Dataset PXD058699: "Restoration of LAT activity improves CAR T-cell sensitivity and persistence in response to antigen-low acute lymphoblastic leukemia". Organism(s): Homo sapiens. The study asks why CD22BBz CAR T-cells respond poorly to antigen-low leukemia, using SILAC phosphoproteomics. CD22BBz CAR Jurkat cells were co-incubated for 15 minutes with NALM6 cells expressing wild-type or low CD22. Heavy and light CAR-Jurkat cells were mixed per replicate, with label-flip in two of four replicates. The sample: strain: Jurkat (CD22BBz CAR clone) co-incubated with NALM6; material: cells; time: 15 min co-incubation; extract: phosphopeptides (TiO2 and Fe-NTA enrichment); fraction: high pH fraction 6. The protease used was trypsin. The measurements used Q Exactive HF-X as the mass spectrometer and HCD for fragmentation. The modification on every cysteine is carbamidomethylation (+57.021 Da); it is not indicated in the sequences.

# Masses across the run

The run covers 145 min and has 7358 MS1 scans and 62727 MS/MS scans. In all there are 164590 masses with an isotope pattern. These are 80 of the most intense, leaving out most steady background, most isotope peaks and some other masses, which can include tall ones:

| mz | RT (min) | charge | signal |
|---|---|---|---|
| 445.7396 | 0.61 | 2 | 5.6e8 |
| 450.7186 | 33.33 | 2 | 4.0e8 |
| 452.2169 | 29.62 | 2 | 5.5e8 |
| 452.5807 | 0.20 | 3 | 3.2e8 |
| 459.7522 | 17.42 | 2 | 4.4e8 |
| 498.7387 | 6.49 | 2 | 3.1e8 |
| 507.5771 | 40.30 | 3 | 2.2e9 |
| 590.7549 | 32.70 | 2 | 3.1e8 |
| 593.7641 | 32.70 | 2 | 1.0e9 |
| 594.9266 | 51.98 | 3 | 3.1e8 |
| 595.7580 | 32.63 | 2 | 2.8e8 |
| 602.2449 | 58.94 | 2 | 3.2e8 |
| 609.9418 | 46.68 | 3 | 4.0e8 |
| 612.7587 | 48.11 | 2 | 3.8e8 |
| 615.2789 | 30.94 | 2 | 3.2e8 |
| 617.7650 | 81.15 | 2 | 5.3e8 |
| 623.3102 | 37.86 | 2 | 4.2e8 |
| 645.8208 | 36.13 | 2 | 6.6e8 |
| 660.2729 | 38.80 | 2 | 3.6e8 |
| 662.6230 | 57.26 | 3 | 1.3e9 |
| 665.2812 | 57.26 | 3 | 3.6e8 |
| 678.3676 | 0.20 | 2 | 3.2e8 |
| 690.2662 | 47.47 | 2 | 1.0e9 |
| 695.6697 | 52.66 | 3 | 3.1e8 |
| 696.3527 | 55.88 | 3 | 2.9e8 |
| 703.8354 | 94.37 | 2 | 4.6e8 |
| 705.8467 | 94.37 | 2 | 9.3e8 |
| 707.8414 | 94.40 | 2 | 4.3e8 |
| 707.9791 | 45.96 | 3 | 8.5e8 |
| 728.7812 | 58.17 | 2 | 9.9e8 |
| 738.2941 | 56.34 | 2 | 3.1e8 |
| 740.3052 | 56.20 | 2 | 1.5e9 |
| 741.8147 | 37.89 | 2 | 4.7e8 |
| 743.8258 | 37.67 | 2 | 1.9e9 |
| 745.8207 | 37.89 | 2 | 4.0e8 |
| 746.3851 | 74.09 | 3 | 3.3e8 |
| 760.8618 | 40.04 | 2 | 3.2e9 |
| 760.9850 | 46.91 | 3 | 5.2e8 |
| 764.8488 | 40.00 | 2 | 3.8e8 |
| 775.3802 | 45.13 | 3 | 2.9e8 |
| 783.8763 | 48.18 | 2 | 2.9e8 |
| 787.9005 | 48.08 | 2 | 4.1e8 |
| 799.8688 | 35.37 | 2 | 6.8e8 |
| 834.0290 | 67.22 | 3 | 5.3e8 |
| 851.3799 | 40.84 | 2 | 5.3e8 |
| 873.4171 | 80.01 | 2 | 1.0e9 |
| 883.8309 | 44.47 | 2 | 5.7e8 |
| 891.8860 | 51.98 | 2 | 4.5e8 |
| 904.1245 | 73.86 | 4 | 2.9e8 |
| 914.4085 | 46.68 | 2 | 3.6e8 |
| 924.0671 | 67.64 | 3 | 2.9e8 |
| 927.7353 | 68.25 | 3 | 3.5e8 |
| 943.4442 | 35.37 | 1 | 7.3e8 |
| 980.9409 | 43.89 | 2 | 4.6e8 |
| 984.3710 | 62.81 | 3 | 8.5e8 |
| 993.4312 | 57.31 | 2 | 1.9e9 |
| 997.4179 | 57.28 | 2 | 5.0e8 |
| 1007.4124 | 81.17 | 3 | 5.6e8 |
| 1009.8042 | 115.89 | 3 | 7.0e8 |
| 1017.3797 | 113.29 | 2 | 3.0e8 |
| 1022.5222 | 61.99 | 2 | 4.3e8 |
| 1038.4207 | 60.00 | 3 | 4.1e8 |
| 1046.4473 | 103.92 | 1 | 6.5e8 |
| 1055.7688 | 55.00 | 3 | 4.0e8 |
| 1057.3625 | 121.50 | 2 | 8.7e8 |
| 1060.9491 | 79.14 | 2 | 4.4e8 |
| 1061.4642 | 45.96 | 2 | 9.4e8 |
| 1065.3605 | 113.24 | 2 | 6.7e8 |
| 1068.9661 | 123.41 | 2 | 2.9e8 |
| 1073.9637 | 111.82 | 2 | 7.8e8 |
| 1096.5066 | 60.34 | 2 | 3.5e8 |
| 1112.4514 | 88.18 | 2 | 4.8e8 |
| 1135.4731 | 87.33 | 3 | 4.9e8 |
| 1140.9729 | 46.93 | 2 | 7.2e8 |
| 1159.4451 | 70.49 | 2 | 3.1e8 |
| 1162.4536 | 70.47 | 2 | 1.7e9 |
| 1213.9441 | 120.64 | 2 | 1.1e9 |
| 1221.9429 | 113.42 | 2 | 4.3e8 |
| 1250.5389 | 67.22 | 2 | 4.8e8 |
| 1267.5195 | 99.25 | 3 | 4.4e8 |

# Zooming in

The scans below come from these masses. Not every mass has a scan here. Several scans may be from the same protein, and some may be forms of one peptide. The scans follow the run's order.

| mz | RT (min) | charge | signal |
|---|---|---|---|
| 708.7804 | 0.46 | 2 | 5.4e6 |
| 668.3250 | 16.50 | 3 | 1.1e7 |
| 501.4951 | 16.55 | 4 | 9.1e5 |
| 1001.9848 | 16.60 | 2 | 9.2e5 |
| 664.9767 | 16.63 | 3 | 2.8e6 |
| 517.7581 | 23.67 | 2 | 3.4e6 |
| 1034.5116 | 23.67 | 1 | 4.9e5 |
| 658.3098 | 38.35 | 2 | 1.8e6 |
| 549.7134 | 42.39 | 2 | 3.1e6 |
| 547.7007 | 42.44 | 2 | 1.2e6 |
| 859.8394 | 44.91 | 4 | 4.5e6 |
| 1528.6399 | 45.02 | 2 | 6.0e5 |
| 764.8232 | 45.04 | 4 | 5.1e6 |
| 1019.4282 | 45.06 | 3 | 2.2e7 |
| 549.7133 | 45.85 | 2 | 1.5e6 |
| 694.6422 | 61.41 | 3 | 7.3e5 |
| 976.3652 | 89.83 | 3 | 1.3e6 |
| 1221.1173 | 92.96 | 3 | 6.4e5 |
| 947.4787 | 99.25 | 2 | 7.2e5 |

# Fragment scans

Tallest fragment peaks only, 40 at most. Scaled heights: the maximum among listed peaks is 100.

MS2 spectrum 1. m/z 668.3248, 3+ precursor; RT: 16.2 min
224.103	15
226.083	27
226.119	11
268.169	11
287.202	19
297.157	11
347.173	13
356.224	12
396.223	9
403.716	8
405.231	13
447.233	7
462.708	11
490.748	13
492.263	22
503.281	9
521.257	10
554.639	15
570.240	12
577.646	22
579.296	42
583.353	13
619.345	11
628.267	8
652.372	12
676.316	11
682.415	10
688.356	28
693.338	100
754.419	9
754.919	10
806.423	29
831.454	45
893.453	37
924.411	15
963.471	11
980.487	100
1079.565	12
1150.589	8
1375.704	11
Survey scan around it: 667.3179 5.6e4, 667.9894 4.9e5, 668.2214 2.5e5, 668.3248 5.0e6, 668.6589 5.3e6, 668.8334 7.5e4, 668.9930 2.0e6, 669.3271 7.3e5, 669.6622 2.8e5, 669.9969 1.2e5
Fragment matches: 980.487 is y9 | 693.338 is y6 | 831.454 is y16^2 | 579.296 is y5 | 893.453 is y8 | 806.423 is y7 | 688.356 is y13^2 | 492.263 is y4 | 287.202 is int PGK[+4.0251] | 924.411 is b9 | 554.639 is y16^3 | 405.231 is y3 | 490.748 is y9^2 | 583.353 is int PGK[+4.0251]PQA | 347.173 is y6^2 | 1079.565 is y10 | 1375.704 is y13 | 226.119 is int PQ | 297.157 is int PQA | 462.708 is b9^2 | 268.169 is y2 | 676.316 is y6-NH3 | 754.919 is y14^2+i | 396.223 is int PQAV | 754.419 is y14^2 | 403.716 is y7^2 | 1150.589 is y11 | 628.267 is b6 | 447.233 is y8^2
Best hit: SSS[+79.9663]PGK[+4.0251]PQAVSSLNSSHSR[+6.0201]
Probability: 0.75
Other candidates: SS[+79.9663]SPGK[+4.0251]PQAVSSLNSSHSR[+6.0201] - 0.15; S[+79.9663]SSPGK[+4.0251]PQAVSSLNSSHSR[+6.0201] - 0.10
The fragments leave the site open.
Source protein: AF4/FMR2 family member 4 (AFF4, Q9UHB7)

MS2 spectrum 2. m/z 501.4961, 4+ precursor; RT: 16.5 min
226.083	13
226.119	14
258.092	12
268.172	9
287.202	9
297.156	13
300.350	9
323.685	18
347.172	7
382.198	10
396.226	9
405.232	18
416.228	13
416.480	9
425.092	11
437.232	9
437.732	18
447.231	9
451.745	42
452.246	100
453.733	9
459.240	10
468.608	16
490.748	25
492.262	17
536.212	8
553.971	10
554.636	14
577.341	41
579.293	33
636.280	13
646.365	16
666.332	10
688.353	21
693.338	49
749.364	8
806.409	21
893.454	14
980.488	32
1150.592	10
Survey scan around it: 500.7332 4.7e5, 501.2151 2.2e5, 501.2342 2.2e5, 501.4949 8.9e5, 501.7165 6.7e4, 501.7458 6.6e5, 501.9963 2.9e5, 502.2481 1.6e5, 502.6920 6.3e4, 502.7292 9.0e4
Fragment matches: 693.338 is y6 | 579.293 is y5 | 980.488 is y9 | 490.748 is y9^2 | 688.353 is y13^2 | 405.232 is y3 | 492.262 is y4 | 554.636 is y16^3 | 893.454 is y8 | 416.228 is y16^4 | 297.156 is int PQA | 1150.592 is y11 | 459.240 is y13^3 | 396.226 is int PQAV | 416.480 is y16^4+i | 447.231 is y8^2 | 268.172 is y2 | 287.202 is int PGK[+4.0251] | 347.172 is y6^2
Best hit: SSS[+79.9663]PGK[+4.0251]PQAVSSLNSSHSR[+6.0201]
Probability: 0.65
Other candidates: SS[+79.9663]SPGK[+4.0251]PQAVSSLNSSHSR[+6.0201] - 0.20; S[+79.9663]SSPGK[+4.0251]PQAVSSLNSSHSR[+6.0201] - 0.10
The fragments leave the site open.
Source protein: AF4/FMR2 family member 4 (AFF4, Q9UHB7)

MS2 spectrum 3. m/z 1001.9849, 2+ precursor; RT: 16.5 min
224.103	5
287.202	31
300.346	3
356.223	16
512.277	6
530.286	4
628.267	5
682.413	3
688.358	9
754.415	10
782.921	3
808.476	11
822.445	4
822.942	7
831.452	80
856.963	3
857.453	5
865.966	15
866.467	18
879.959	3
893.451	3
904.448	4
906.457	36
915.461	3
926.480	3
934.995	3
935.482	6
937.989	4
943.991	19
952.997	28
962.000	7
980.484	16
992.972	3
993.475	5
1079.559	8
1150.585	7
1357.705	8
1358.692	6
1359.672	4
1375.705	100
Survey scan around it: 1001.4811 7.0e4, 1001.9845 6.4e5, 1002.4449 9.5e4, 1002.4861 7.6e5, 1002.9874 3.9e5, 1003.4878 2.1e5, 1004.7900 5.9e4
Fragment matches: 1375.705 is y13 | 831.452 is y16^2 | 287.202 is int PGK[+4.0251] | 952.997 is prec-H3PO4^2 | 866.467 is y17-H3PO4^2+i | 980.484 is y9 | 865.966 is y17-H3PO4^2 | 754.415 is y14^2 | 688.358 is y13^2 | 1079.559 is y10 | 1357.705 is y13-H2O | 1150.585 is y11 | 822.942 is y16-NH3^2 | 1358.692 is y13-NH3 | 628.267 is b6 | 993.475 is prec-NH3^2 | 822.445 is y16-H2O^2 | 530.286 is b6-H3PO4 | 782.921 is y15^2 | 893.451 is y8 | 992.972 is prec-H2O^2
Best hit: SSS[+79.9663]PGK[+4.0251]PQAVSSLNSSHSR[+6.0201]
Probability: 0.95
Source protein: AF4/FMR2 family member 4 (AFF4, Q9UHB7)

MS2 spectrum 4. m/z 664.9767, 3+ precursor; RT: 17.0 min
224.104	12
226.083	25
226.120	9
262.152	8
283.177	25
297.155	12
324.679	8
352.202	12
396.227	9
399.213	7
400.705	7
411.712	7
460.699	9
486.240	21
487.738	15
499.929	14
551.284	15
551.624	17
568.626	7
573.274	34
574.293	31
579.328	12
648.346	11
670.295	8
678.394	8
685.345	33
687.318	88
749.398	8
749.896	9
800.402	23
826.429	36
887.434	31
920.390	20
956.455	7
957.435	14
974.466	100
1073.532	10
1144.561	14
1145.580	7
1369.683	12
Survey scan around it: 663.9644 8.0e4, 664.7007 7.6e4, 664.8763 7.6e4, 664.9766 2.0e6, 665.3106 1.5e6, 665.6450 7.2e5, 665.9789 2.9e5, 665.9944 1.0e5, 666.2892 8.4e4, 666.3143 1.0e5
Fragment matches: 974.466 is y9 | 687.318 is y6 | 826.429 is y16^2 | 573.274 is y5 | 685.345 is y13^2 | 887.434 is y8 | 283.177 is int PGK | 800.402 is y7 | 486.240 is y4 | 920.390 is b9 | 487.738 is y9^2 | 957.435 is y9-NH3 | 1369.683 is y13 | 579.328 is int PGKPQA | 297.155 is int PQA | 1073.532 is y10 | 460.699 is b9^2 | 226.120 is int PQ | 749.896 is y14^2+i | 396.227 is int PQAV | 749.398 is y14^2 | 670.295 is y6-NH3 | 262.152 is y2 | 956.455 is y9-H2O | 411.712 is b9-H3PO4^2 | 400.705 is y7^2 | 399.213 is y3
Best hit: SSS[+79.9663]PGKPQAVSSLNSSHSR
Probability: 0.75
Other candidates: SS[+79.9663]SPGKPQAVSSLNSSHSR - 0.15; S[+79.9663]SSPGKPQAVSSLNSSHSR - 0.10
The fragments leave the site open.
Source protein: AF4/FMR2 family member 4 (AFF4, Q9UHB7)

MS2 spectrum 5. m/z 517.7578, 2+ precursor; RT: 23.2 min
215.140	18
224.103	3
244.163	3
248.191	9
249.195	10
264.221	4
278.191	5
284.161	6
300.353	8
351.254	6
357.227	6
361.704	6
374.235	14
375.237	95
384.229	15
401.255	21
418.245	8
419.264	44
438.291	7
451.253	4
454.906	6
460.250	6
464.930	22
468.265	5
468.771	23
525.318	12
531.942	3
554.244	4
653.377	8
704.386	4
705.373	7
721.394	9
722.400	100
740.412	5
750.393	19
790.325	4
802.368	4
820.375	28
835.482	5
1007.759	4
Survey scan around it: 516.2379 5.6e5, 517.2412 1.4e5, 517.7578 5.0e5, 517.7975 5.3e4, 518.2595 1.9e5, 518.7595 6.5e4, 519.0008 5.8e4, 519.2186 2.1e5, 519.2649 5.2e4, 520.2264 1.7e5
Fragment matches: 722.400 is y7-H3PO4 | 820.375 is y7 | 468.771 is prec-H3PO4^2 | 215.140 is b2 | 525.318 is y5 | 418.245 is y8-H3PO4^2 | 653.377 is y6 | 284.161 is b3-H3PO4 | 361.704 is y7-H3PO4^2 | 351.254 is y3 | 835.482 is y8-H3PO4 | 264.221 is y2 | 802.368 is y7-H2O
Best hit: TIS[+79.9663]QSSSLK[+4.0251]
Probability: 0.99
Source protein: AF4/FMR2 family member 4 (AFF4, Q9UHB7)

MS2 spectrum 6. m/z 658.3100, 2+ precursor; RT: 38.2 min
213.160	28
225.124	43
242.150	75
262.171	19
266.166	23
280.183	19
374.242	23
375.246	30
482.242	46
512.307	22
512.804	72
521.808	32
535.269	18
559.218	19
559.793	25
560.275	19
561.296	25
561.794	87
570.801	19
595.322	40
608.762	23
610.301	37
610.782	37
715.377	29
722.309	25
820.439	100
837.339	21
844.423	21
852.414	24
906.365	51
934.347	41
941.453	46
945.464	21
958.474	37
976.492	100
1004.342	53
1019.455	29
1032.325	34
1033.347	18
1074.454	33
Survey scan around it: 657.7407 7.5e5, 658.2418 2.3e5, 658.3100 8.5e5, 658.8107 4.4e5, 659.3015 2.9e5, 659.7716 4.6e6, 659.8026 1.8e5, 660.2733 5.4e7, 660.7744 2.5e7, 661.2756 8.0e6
Fragment matches: 976.492 is y10-H3PO4 | 820.439 is y8 | 242.150 is b2 | 482.242 is y4 | 225.124 is b2-NH3 | 595.322 is y5 | 266.166 is y2
Best hit: IQSS[+79.9663]PGALSEDK[+4.0251]
Probability: 0.75
Other candidates: IQS[+79.9663]SPGALSEDK[+4.0251] - 0.15
The fragments leave the site open.
Source protein: Kinesin-like protein KIF24 (KIF24, Q5T7B8)

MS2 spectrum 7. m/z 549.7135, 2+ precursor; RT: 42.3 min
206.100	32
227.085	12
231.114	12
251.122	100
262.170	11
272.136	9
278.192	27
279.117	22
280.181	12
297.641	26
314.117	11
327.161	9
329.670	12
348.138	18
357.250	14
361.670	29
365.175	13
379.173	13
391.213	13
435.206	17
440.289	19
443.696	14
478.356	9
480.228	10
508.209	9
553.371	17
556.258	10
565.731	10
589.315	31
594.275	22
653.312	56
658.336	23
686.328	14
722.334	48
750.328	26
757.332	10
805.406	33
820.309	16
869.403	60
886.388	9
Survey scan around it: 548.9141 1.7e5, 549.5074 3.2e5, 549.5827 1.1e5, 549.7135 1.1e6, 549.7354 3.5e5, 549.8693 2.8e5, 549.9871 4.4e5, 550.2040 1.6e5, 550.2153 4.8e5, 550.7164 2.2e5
Fragment matches: 251.122 is a2 | 869.403 is y7-H3PO4 | 653.312 is y5 | 722.334 is y6-H3PO4 | 589.315 is y5-CH4SO | 361.670 is y6-H3PO4^2 | 279.117 is b2 | 348.138 is b3-H3PO4 | 435.206 is y7-H3PO4^2 | 820.309 is y6 | 391.213 is y3-H2O | 280.181 is y2 | 262.170 is y2-H2O | 556.258 is y4 | 327.161 is y5^2
Best hit: MFS[+79.9663]PM[+15.9949]EEK[+4.0251]
Probability: 0.99
Source protein: AF4/FMR2 family member 4 (AFF4, Q9UHB7)

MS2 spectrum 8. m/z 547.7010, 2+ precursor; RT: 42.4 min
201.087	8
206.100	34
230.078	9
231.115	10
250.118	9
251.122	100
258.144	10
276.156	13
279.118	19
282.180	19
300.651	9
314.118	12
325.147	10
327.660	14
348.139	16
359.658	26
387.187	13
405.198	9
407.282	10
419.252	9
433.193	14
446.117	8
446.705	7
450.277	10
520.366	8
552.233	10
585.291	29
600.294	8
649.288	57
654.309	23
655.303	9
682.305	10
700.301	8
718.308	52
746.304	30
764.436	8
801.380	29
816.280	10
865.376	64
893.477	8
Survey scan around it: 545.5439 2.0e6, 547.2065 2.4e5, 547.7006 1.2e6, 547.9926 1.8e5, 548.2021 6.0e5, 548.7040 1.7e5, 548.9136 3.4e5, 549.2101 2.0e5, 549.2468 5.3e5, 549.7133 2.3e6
Relative to scan 7, the neutral mass is about 4.02 Da lighter. The peaks in common include that scan's b2. Shifted by that mass, divided by the ion's charge: that scan's y2 to 276.156, y4 to 552.233, y5 to 649.288, y5^2 to 325.147, y6 to 816.280.
Fragment matches: 251.122 is a2 | 865.376 is y7-H3PO4 | 649.288 is y5 | 718.308 is y6-H3PO4 | 585.291 is y5-CH4SO | 359.658 is y6-H3PO4^2 | 279.118 is b2 | 348.139 is b3-H3PO4 | 433.193 is y7-H3PO4^2 | 276.156 is y2 | 387.187 is y3-H2O | 552.233 is y4 | 325.147 is y5^2 | 258.144 is y2-H2O | 816.280 is y6 | 405.198 is y3 | 446.117 is b3
Best hit: MFS[+79.9663]PM[+15.9949]EEK
Probability: 0.99
Source protein: AF4/FMR2 family member 4 (AFF4, Q9UHB7)

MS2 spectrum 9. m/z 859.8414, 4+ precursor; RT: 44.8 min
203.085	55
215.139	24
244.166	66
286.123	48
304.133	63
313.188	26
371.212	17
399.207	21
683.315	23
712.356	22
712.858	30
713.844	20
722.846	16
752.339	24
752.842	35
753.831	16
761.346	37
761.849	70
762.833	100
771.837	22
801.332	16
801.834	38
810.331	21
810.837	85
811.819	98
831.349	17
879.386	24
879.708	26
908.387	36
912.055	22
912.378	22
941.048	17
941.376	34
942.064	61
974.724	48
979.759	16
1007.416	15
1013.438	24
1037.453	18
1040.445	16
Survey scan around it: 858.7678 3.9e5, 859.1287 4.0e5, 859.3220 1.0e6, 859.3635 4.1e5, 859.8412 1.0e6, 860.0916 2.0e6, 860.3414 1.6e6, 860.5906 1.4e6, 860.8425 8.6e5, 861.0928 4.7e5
Fragment matches: 244.166 is y2 | 304.133 is b3 | 203.085 is b2 | 286.123 is b3-H2O | 908.387 is y8-NH3 | 313.188 is y3-H3PO4 | 683.315 is y6 | 399.207 is b4-H2O | 1040.445 is y9
Best hit: MATLTSGGEKPNKDLES[+79.9663]CS[+79.9663]DDDNQGSKS[+79.9663]PK
Probability: 0.20
Other candidates: MATLTS[+79.9663]GGEKPNKDLES[+79.9663]CSDDDNQGSKS[+79.9663]PK - 0.15; MATLTS[+79.9663]GGEKPNKDLESCS[+79.9663]DDDNQGSKS[+79.9663]PK - 0.10
The fragments leave the site open.
Source protein: G patch domain-containing protein 4 (GPATCH4, Q5T3I0), if the peptide is right

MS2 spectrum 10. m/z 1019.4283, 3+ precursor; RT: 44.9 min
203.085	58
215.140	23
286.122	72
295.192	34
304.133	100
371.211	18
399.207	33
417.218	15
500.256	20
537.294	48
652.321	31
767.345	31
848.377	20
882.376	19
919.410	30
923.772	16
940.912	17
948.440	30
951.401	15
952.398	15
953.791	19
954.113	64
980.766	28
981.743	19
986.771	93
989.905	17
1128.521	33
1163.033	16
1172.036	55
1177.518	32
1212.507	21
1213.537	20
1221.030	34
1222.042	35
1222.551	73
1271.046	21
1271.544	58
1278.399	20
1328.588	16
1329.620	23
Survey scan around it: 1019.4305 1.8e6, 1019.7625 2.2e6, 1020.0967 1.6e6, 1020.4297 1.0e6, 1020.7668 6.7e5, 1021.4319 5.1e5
Fragment matches: 304.133 is b3 | 986.771 is prec-H3PO4^3 | 286.122 is b3-H2O | 1271.544 is y23-H3PO4^2 | 203.085 is b2 | 537.294 is y5 | 1221.030 is y22-H3PO4^2 | 295.192 is y3 | 399.207 is b4-H2O | 652.321 is y6 | 767.345 is y7 | 215.140 is int TL | 848.377 is b9 | 500.256 is b5-H2O | 882.376 is y8 | 989.905 is y17-H3PO4^2 | 952.398 is y9-H3PO4+i | 417.218 is b4 | 951.401 is y9-H3PO4
Best hit: MATLTSGGEK[+4.0251]PNK[+4.0251]DLES[+79.9663]CS[+79.9663]DDDNQGSK[+4.0251]
Probability: 0.99
Source protein: G patch domain-containing protein 4 (GPATCH4, Q5T3I0)

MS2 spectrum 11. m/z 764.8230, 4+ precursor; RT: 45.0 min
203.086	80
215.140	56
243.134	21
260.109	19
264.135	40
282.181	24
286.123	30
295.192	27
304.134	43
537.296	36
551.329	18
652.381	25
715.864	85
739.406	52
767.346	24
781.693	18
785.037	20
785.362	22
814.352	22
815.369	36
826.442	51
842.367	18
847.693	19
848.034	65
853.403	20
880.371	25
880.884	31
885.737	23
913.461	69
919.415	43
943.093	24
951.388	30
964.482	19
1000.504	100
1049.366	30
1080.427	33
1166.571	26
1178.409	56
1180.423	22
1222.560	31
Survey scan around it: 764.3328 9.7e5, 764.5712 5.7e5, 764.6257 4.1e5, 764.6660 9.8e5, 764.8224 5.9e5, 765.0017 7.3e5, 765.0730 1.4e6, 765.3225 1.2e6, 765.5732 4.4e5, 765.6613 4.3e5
Fragment matches: 203.086 is b2 | 304.134 is b3 | 537.296 is y5 | 286.123 is b3-H2O | 295.192 is y3 | 767.346 is y7
Best hit: MATLTSGGEK[+4.0251]PNK[+4.0251]DLES[+79.9663]CS[+79.9663]DDDNQGSK[+4.0251]
Probability: 0.25
Other candidates: MATLTS[+79.9663]GGEK[+4.0251]PNK[+4.0251]DLESCS[+79.9663]DDDNQGSK[+4.0251] - 0.20; MATLT[+79.9663]SGGEK[+4.0251]PNK[+4.0251]DLESCS[+79.9663]DDDNQGSK[+4.0251] - 0.10
The fragments leave the site open.
Source protein: G patch domain-containing protein 4 (GPATCH4, Q5T3I0), if the peptide is right

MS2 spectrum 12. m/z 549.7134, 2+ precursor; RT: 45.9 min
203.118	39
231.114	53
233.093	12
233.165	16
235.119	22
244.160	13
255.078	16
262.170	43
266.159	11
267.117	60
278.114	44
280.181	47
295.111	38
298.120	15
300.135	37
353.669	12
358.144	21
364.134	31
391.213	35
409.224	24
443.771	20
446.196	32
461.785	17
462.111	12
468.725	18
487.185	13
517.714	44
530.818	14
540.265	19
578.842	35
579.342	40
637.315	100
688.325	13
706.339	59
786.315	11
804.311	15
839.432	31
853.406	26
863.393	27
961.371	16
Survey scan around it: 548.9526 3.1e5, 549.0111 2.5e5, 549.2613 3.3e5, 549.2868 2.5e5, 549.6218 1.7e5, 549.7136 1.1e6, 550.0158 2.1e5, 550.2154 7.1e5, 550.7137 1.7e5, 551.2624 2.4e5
Fragment matches: 637.315 is y5 | 267.117 is a2 | 706.339 is y6-H3PO4 | 231.114 is b2-CH4SO | 280.181 is y2 | 517.714 is prec-CH4SO^2 | 262.170 is y2-H2O | 295.111 is b2 | 391.213 is y3-H2O | 364.134 is b3-H3PO4 | 853.406 is y7-H3PO4 | 409.224 is y3 | 358.144 is int PME | 540.265 is y4 | 804.311 is y6 | 487.185 is int PMEE | 462.111 is b3
Best hit: M[+15.9949]FS[+79.9663]PMEEK[+4.0251]
Probability: 0.99
Source protein: AF4/FMR2 family member 4 (AFF4, Q9UHB7)

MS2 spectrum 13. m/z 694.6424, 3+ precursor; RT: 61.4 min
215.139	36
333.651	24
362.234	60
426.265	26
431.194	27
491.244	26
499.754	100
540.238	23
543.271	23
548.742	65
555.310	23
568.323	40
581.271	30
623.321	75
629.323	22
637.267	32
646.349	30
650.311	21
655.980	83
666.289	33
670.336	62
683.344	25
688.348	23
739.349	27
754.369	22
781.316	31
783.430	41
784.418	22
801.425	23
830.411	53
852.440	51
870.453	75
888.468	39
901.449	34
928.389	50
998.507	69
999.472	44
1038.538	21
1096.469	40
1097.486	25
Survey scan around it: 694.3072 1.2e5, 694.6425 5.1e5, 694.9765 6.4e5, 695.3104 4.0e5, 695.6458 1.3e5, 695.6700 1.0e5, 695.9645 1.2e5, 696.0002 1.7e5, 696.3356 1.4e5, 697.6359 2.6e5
Fragment matches: 499.754 is y9-H3PO4^2 | 998.507 is y9-H3PO4 | 548.742 is y9^2 | 362.234 is y3 | 830.411 is y7-H3PO4 | 928.389 is y7 | 568.323 is y5-H3PO4 | 1096.469 is y9 | 888.468 is b8-H3PO4 | 215.139 is a2 | 901.449 is y8-H3PO4 | 666.289 is y5 | 781.316 is y6 | 431.194 is int PAFD | 683.344 is y6-H3PO4 | 333.651 is y5^2 | 540.238 is y9-NH3^2 | 801.425 is b7-H3PO4 | 543.271 is y10-H3PO4^2 | 688.348 is b6-H3PO4
Best hit: ELS[+79.9663]K[+4.0251]EDLSPAFDHS[+79.9663]PNK[+4.0251]
Probability: 0.90
Other candidates: ELSK[+4.0251]EDLS[+79.9663]PAFDHS[+79.9663]PNK[+4.0251] - 0.10
The fragments leave the site open.
Source protein: Tyrosine-protein phosphatase non-receptor type 2 (PTPN2, P17706)

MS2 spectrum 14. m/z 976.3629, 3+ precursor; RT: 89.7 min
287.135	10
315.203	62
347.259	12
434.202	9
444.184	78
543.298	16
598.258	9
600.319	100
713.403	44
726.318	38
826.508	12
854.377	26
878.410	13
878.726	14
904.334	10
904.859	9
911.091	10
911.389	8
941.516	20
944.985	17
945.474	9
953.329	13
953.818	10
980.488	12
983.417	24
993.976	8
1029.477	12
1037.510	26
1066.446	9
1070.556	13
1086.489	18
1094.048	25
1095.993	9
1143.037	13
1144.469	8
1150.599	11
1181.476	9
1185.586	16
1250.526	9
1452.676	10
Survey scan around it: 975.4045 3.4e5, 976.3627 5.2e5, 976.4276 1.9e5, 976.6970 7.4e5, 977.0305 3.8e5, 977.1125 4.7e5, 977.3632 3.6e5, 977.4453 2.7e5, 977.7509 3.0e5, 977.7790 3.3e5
Fragment matches: -
Best hit: no peptide assigned

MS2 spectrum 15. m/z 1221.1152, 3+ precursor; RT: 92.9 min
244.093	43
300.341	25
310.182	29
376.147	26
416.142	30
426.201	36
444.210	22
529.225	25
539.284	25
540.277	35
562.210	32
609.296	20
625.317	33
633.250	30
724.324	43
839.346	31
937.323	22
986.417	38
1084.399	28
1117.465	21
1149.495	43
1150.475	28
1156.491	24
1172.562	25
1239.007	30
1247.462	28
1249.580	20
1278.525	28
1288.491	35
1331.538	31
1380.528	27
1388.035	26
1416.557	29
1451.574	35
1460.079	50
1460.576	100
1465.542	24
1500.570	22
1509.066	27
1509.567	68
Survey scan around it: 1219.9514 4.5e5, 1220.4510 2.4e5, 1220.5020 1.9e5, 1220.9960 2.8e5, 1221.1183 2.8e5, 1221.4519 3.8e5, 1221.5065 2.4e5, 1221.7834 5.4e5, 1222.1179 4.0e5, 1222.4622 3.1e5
Fragment matches: 1509.567 is y25-H3PO4^2+i | 1149.495 is y9-H3PO4 | 244.093 is int GGE | 724.324 is y6-H3PO4 | 986.417 is y8-H3PO4 | 540.277 is y4 | 839.346 is y7-H3PO4 | 416.142 is b5-H2O | 1239.007 is y20-H3PO4^2 | 310.182 is y2 | 1084.399 is y8 | 1247.462 is y9 | 1278.525 is y10-H3PO4 | 1509.066 is y25-H3PO4^2 | 529.225 is b6-H2O | 1465.542 is y24-H3PO4^2 | 937.323 is y7 | 1117.465 is y17-H3PO4^2 | 609.296 is y5-H3PO4
Best hit: GSDSSLSGNS[+79.9663]DGGEEFCEEEK[+4.0251]EYFDDS[+79.9663]TEER[+6.0201]
Probability: 0.60
Other candidates: GSDSSLS[+79.9663]GNSDGGEEFCEEEK[+4.0251]EYFDDS[+79.9663]TEER[+6.0201] - 0.10; GSDSS[+79.9663]LSGNSDGGEEFCEEEK[+4.0251]EYFDDS[+79.9663]TEER[+6.0201] - 0.05; GSDS[+79.9663]SLSGNSDGGEEFCEEEK[+4.0251]EYFDDS[+79.9663]TEER[+6.0201] - 0.05
The fragments leave the site open.
Source protein: Serum response factor-binding protein 1 (SRFBP1, Q8NEF9), if the peptide is right

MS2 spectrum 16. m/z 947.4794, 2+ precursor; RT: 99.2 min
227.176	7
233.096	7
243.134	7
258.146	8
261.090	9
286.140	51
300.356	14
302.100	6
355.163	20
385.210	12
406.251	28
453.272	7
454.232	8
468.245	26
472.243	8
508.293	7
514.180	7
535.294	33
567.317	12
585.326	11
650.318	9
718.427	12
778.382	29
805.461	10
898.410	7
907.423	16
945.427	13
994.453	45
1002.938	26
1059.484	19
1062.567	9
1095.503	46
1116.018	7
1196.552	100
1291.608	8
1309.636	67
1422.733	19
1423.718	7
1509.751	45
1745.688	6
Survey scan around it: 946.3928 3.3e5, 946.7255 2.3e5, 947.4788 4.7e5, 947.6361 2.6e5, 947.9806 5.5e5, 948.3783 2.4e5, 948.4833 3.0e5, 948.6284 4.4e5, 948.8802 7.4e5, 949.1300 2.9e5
Fragment matches: 1196.552 is y11 | 1309.636 is y12 | 286.140 is b3 | 1095.503 is y10 | 994.453 is y9 | 1509.751 is y14 | 535.294 is y4 | 778.382 is y7 | 406.251 is y3 | 355.163 is int EPQ | 1422.733 is y13 | 907.423 is y8 | 385.210 is b4 | 567.317 is b6-H2O | 585.326 is b6 | 650.318 is y5 | 258.146 is a3 | 454.232 is b5-H2O | 472.243 is b5 | 227.176 is int LL
Best hit: DGLVSLLTTSEGADEPQR[+6.0201]
Probability: 0.99
Source protein: Galactokinase (GALK1, P51570)

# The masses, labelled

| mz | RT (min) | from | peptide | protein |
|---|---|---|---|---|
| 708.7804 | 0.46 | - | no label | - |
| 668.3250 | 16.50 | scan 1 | SSS[+79.9663]PGK[+4.0251]PQAVSSLNSSHSR[+6.0201] (site uncertain) | AFF4 |
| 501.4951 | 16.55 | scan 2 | SSS[+79.9663]PGK[+4.0251]PQAVSSLNSSHSR[+6.0201] (site uncertain) | AFF4 |
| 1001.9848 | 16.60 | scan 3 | SSS[+79.9663]PGK[+4.0251]PQAVSSLNSSHSR[+6.0201] | AFF4 |
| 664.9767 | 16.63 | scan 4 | SSS[+79.9663]PGKPQAVSSLNSSHSR (site uncertain) | AFF4 |
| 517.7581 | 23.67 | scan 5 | TIS[+79.9663]QSSSLK[+4.0251] | AFF4 |
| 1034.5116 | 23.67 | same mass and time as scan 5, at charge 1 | TIS[+79.9663]QSSSLK[+4.0251] | AFF4 |
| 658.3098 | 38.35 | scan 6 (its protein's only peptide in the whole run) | IQSS[+79.9663]PGALSEDK[+4.0251] (site uncertain) | KIF24 (rests on one peptide) |
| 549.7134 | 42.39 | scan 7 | MFS[+79.9663]PM[+15.9949]EEK[+4.0251] | AFF4 |
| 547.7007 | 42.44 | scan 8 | MFS[+79.9663]PM[+15.9949]EEK | AFF4 |
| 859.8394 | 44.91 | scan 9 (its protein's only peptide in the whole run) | MATLTSGGEKPNKDLES[+79.9663]CS[+79.9663]DDDNQGSKS[+79.9663]PK (only a guess) | GPATCH4, if the peptide is right (rests on one peptide) |
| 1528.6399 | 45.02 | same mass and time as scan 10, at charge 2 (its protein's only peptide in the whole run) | MATLTSGGEK[+4.0251]PNK[+4.0251]DLES[+79.9663]CS[+79.9663]DDDNQGSK[+4.0251] | GPATCH4 (rests on one peptide) |
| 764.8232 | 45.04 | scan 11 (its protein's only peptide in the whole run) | MATLTSGGEK[+4.0251]PNK[+4.0251]DLES[+79.9663]CS[+79.9663]DDDNQGSK[+4.0251] (only a guess) | GPATCH4, if the peptide is right (rests on one peptide) |
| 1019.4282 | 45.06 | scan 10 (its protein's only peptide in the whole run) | MATLTSGGEK[+4.0251]PNK[+4.0251]DLES[+79.9663]CS[+79.9663]DDDNQGSK[+4.0251] | GPATCH4 (rests on one peptide) |
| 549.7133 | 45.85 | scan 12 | M[+15.9949]FS[+79.9663]PMEEK[+4.0251] | AFF4 |
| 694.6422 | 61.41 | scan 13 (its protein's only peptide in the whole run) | ELS[+79.9663]K[+4.0251]EDLSPAFDHS[+79.9663]PNK[+4.0251] (site uncertain) | PTPN2 (rests on one peptide) |
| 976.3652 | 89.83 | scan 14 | no label | - |
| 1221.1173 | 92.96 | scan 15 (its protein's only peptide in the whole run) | GSDSSLSGNS[+79.9663]DGGEEFCEEEK[+4.0251]EYFDDS[+79.9663]TEER[+6.0201] (uncertain) | SRFBP1, if the peptide is right (rests on one peptide) |
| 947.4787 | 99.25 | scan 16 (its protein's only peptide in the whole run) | DGLVSLLTTSEGADEPQR[+6.0201] | GALK1 (rests on one peptide) |

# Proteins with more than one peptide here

- Scans 1, 2, 3, 4, 5, 7, 8 and 12: 3 peptides of AF4/FMR2 family member 4 (AFF4, Q9UHB7). These scans cover residues 178-196, 692-699 and 834-842 of its 1163 residues.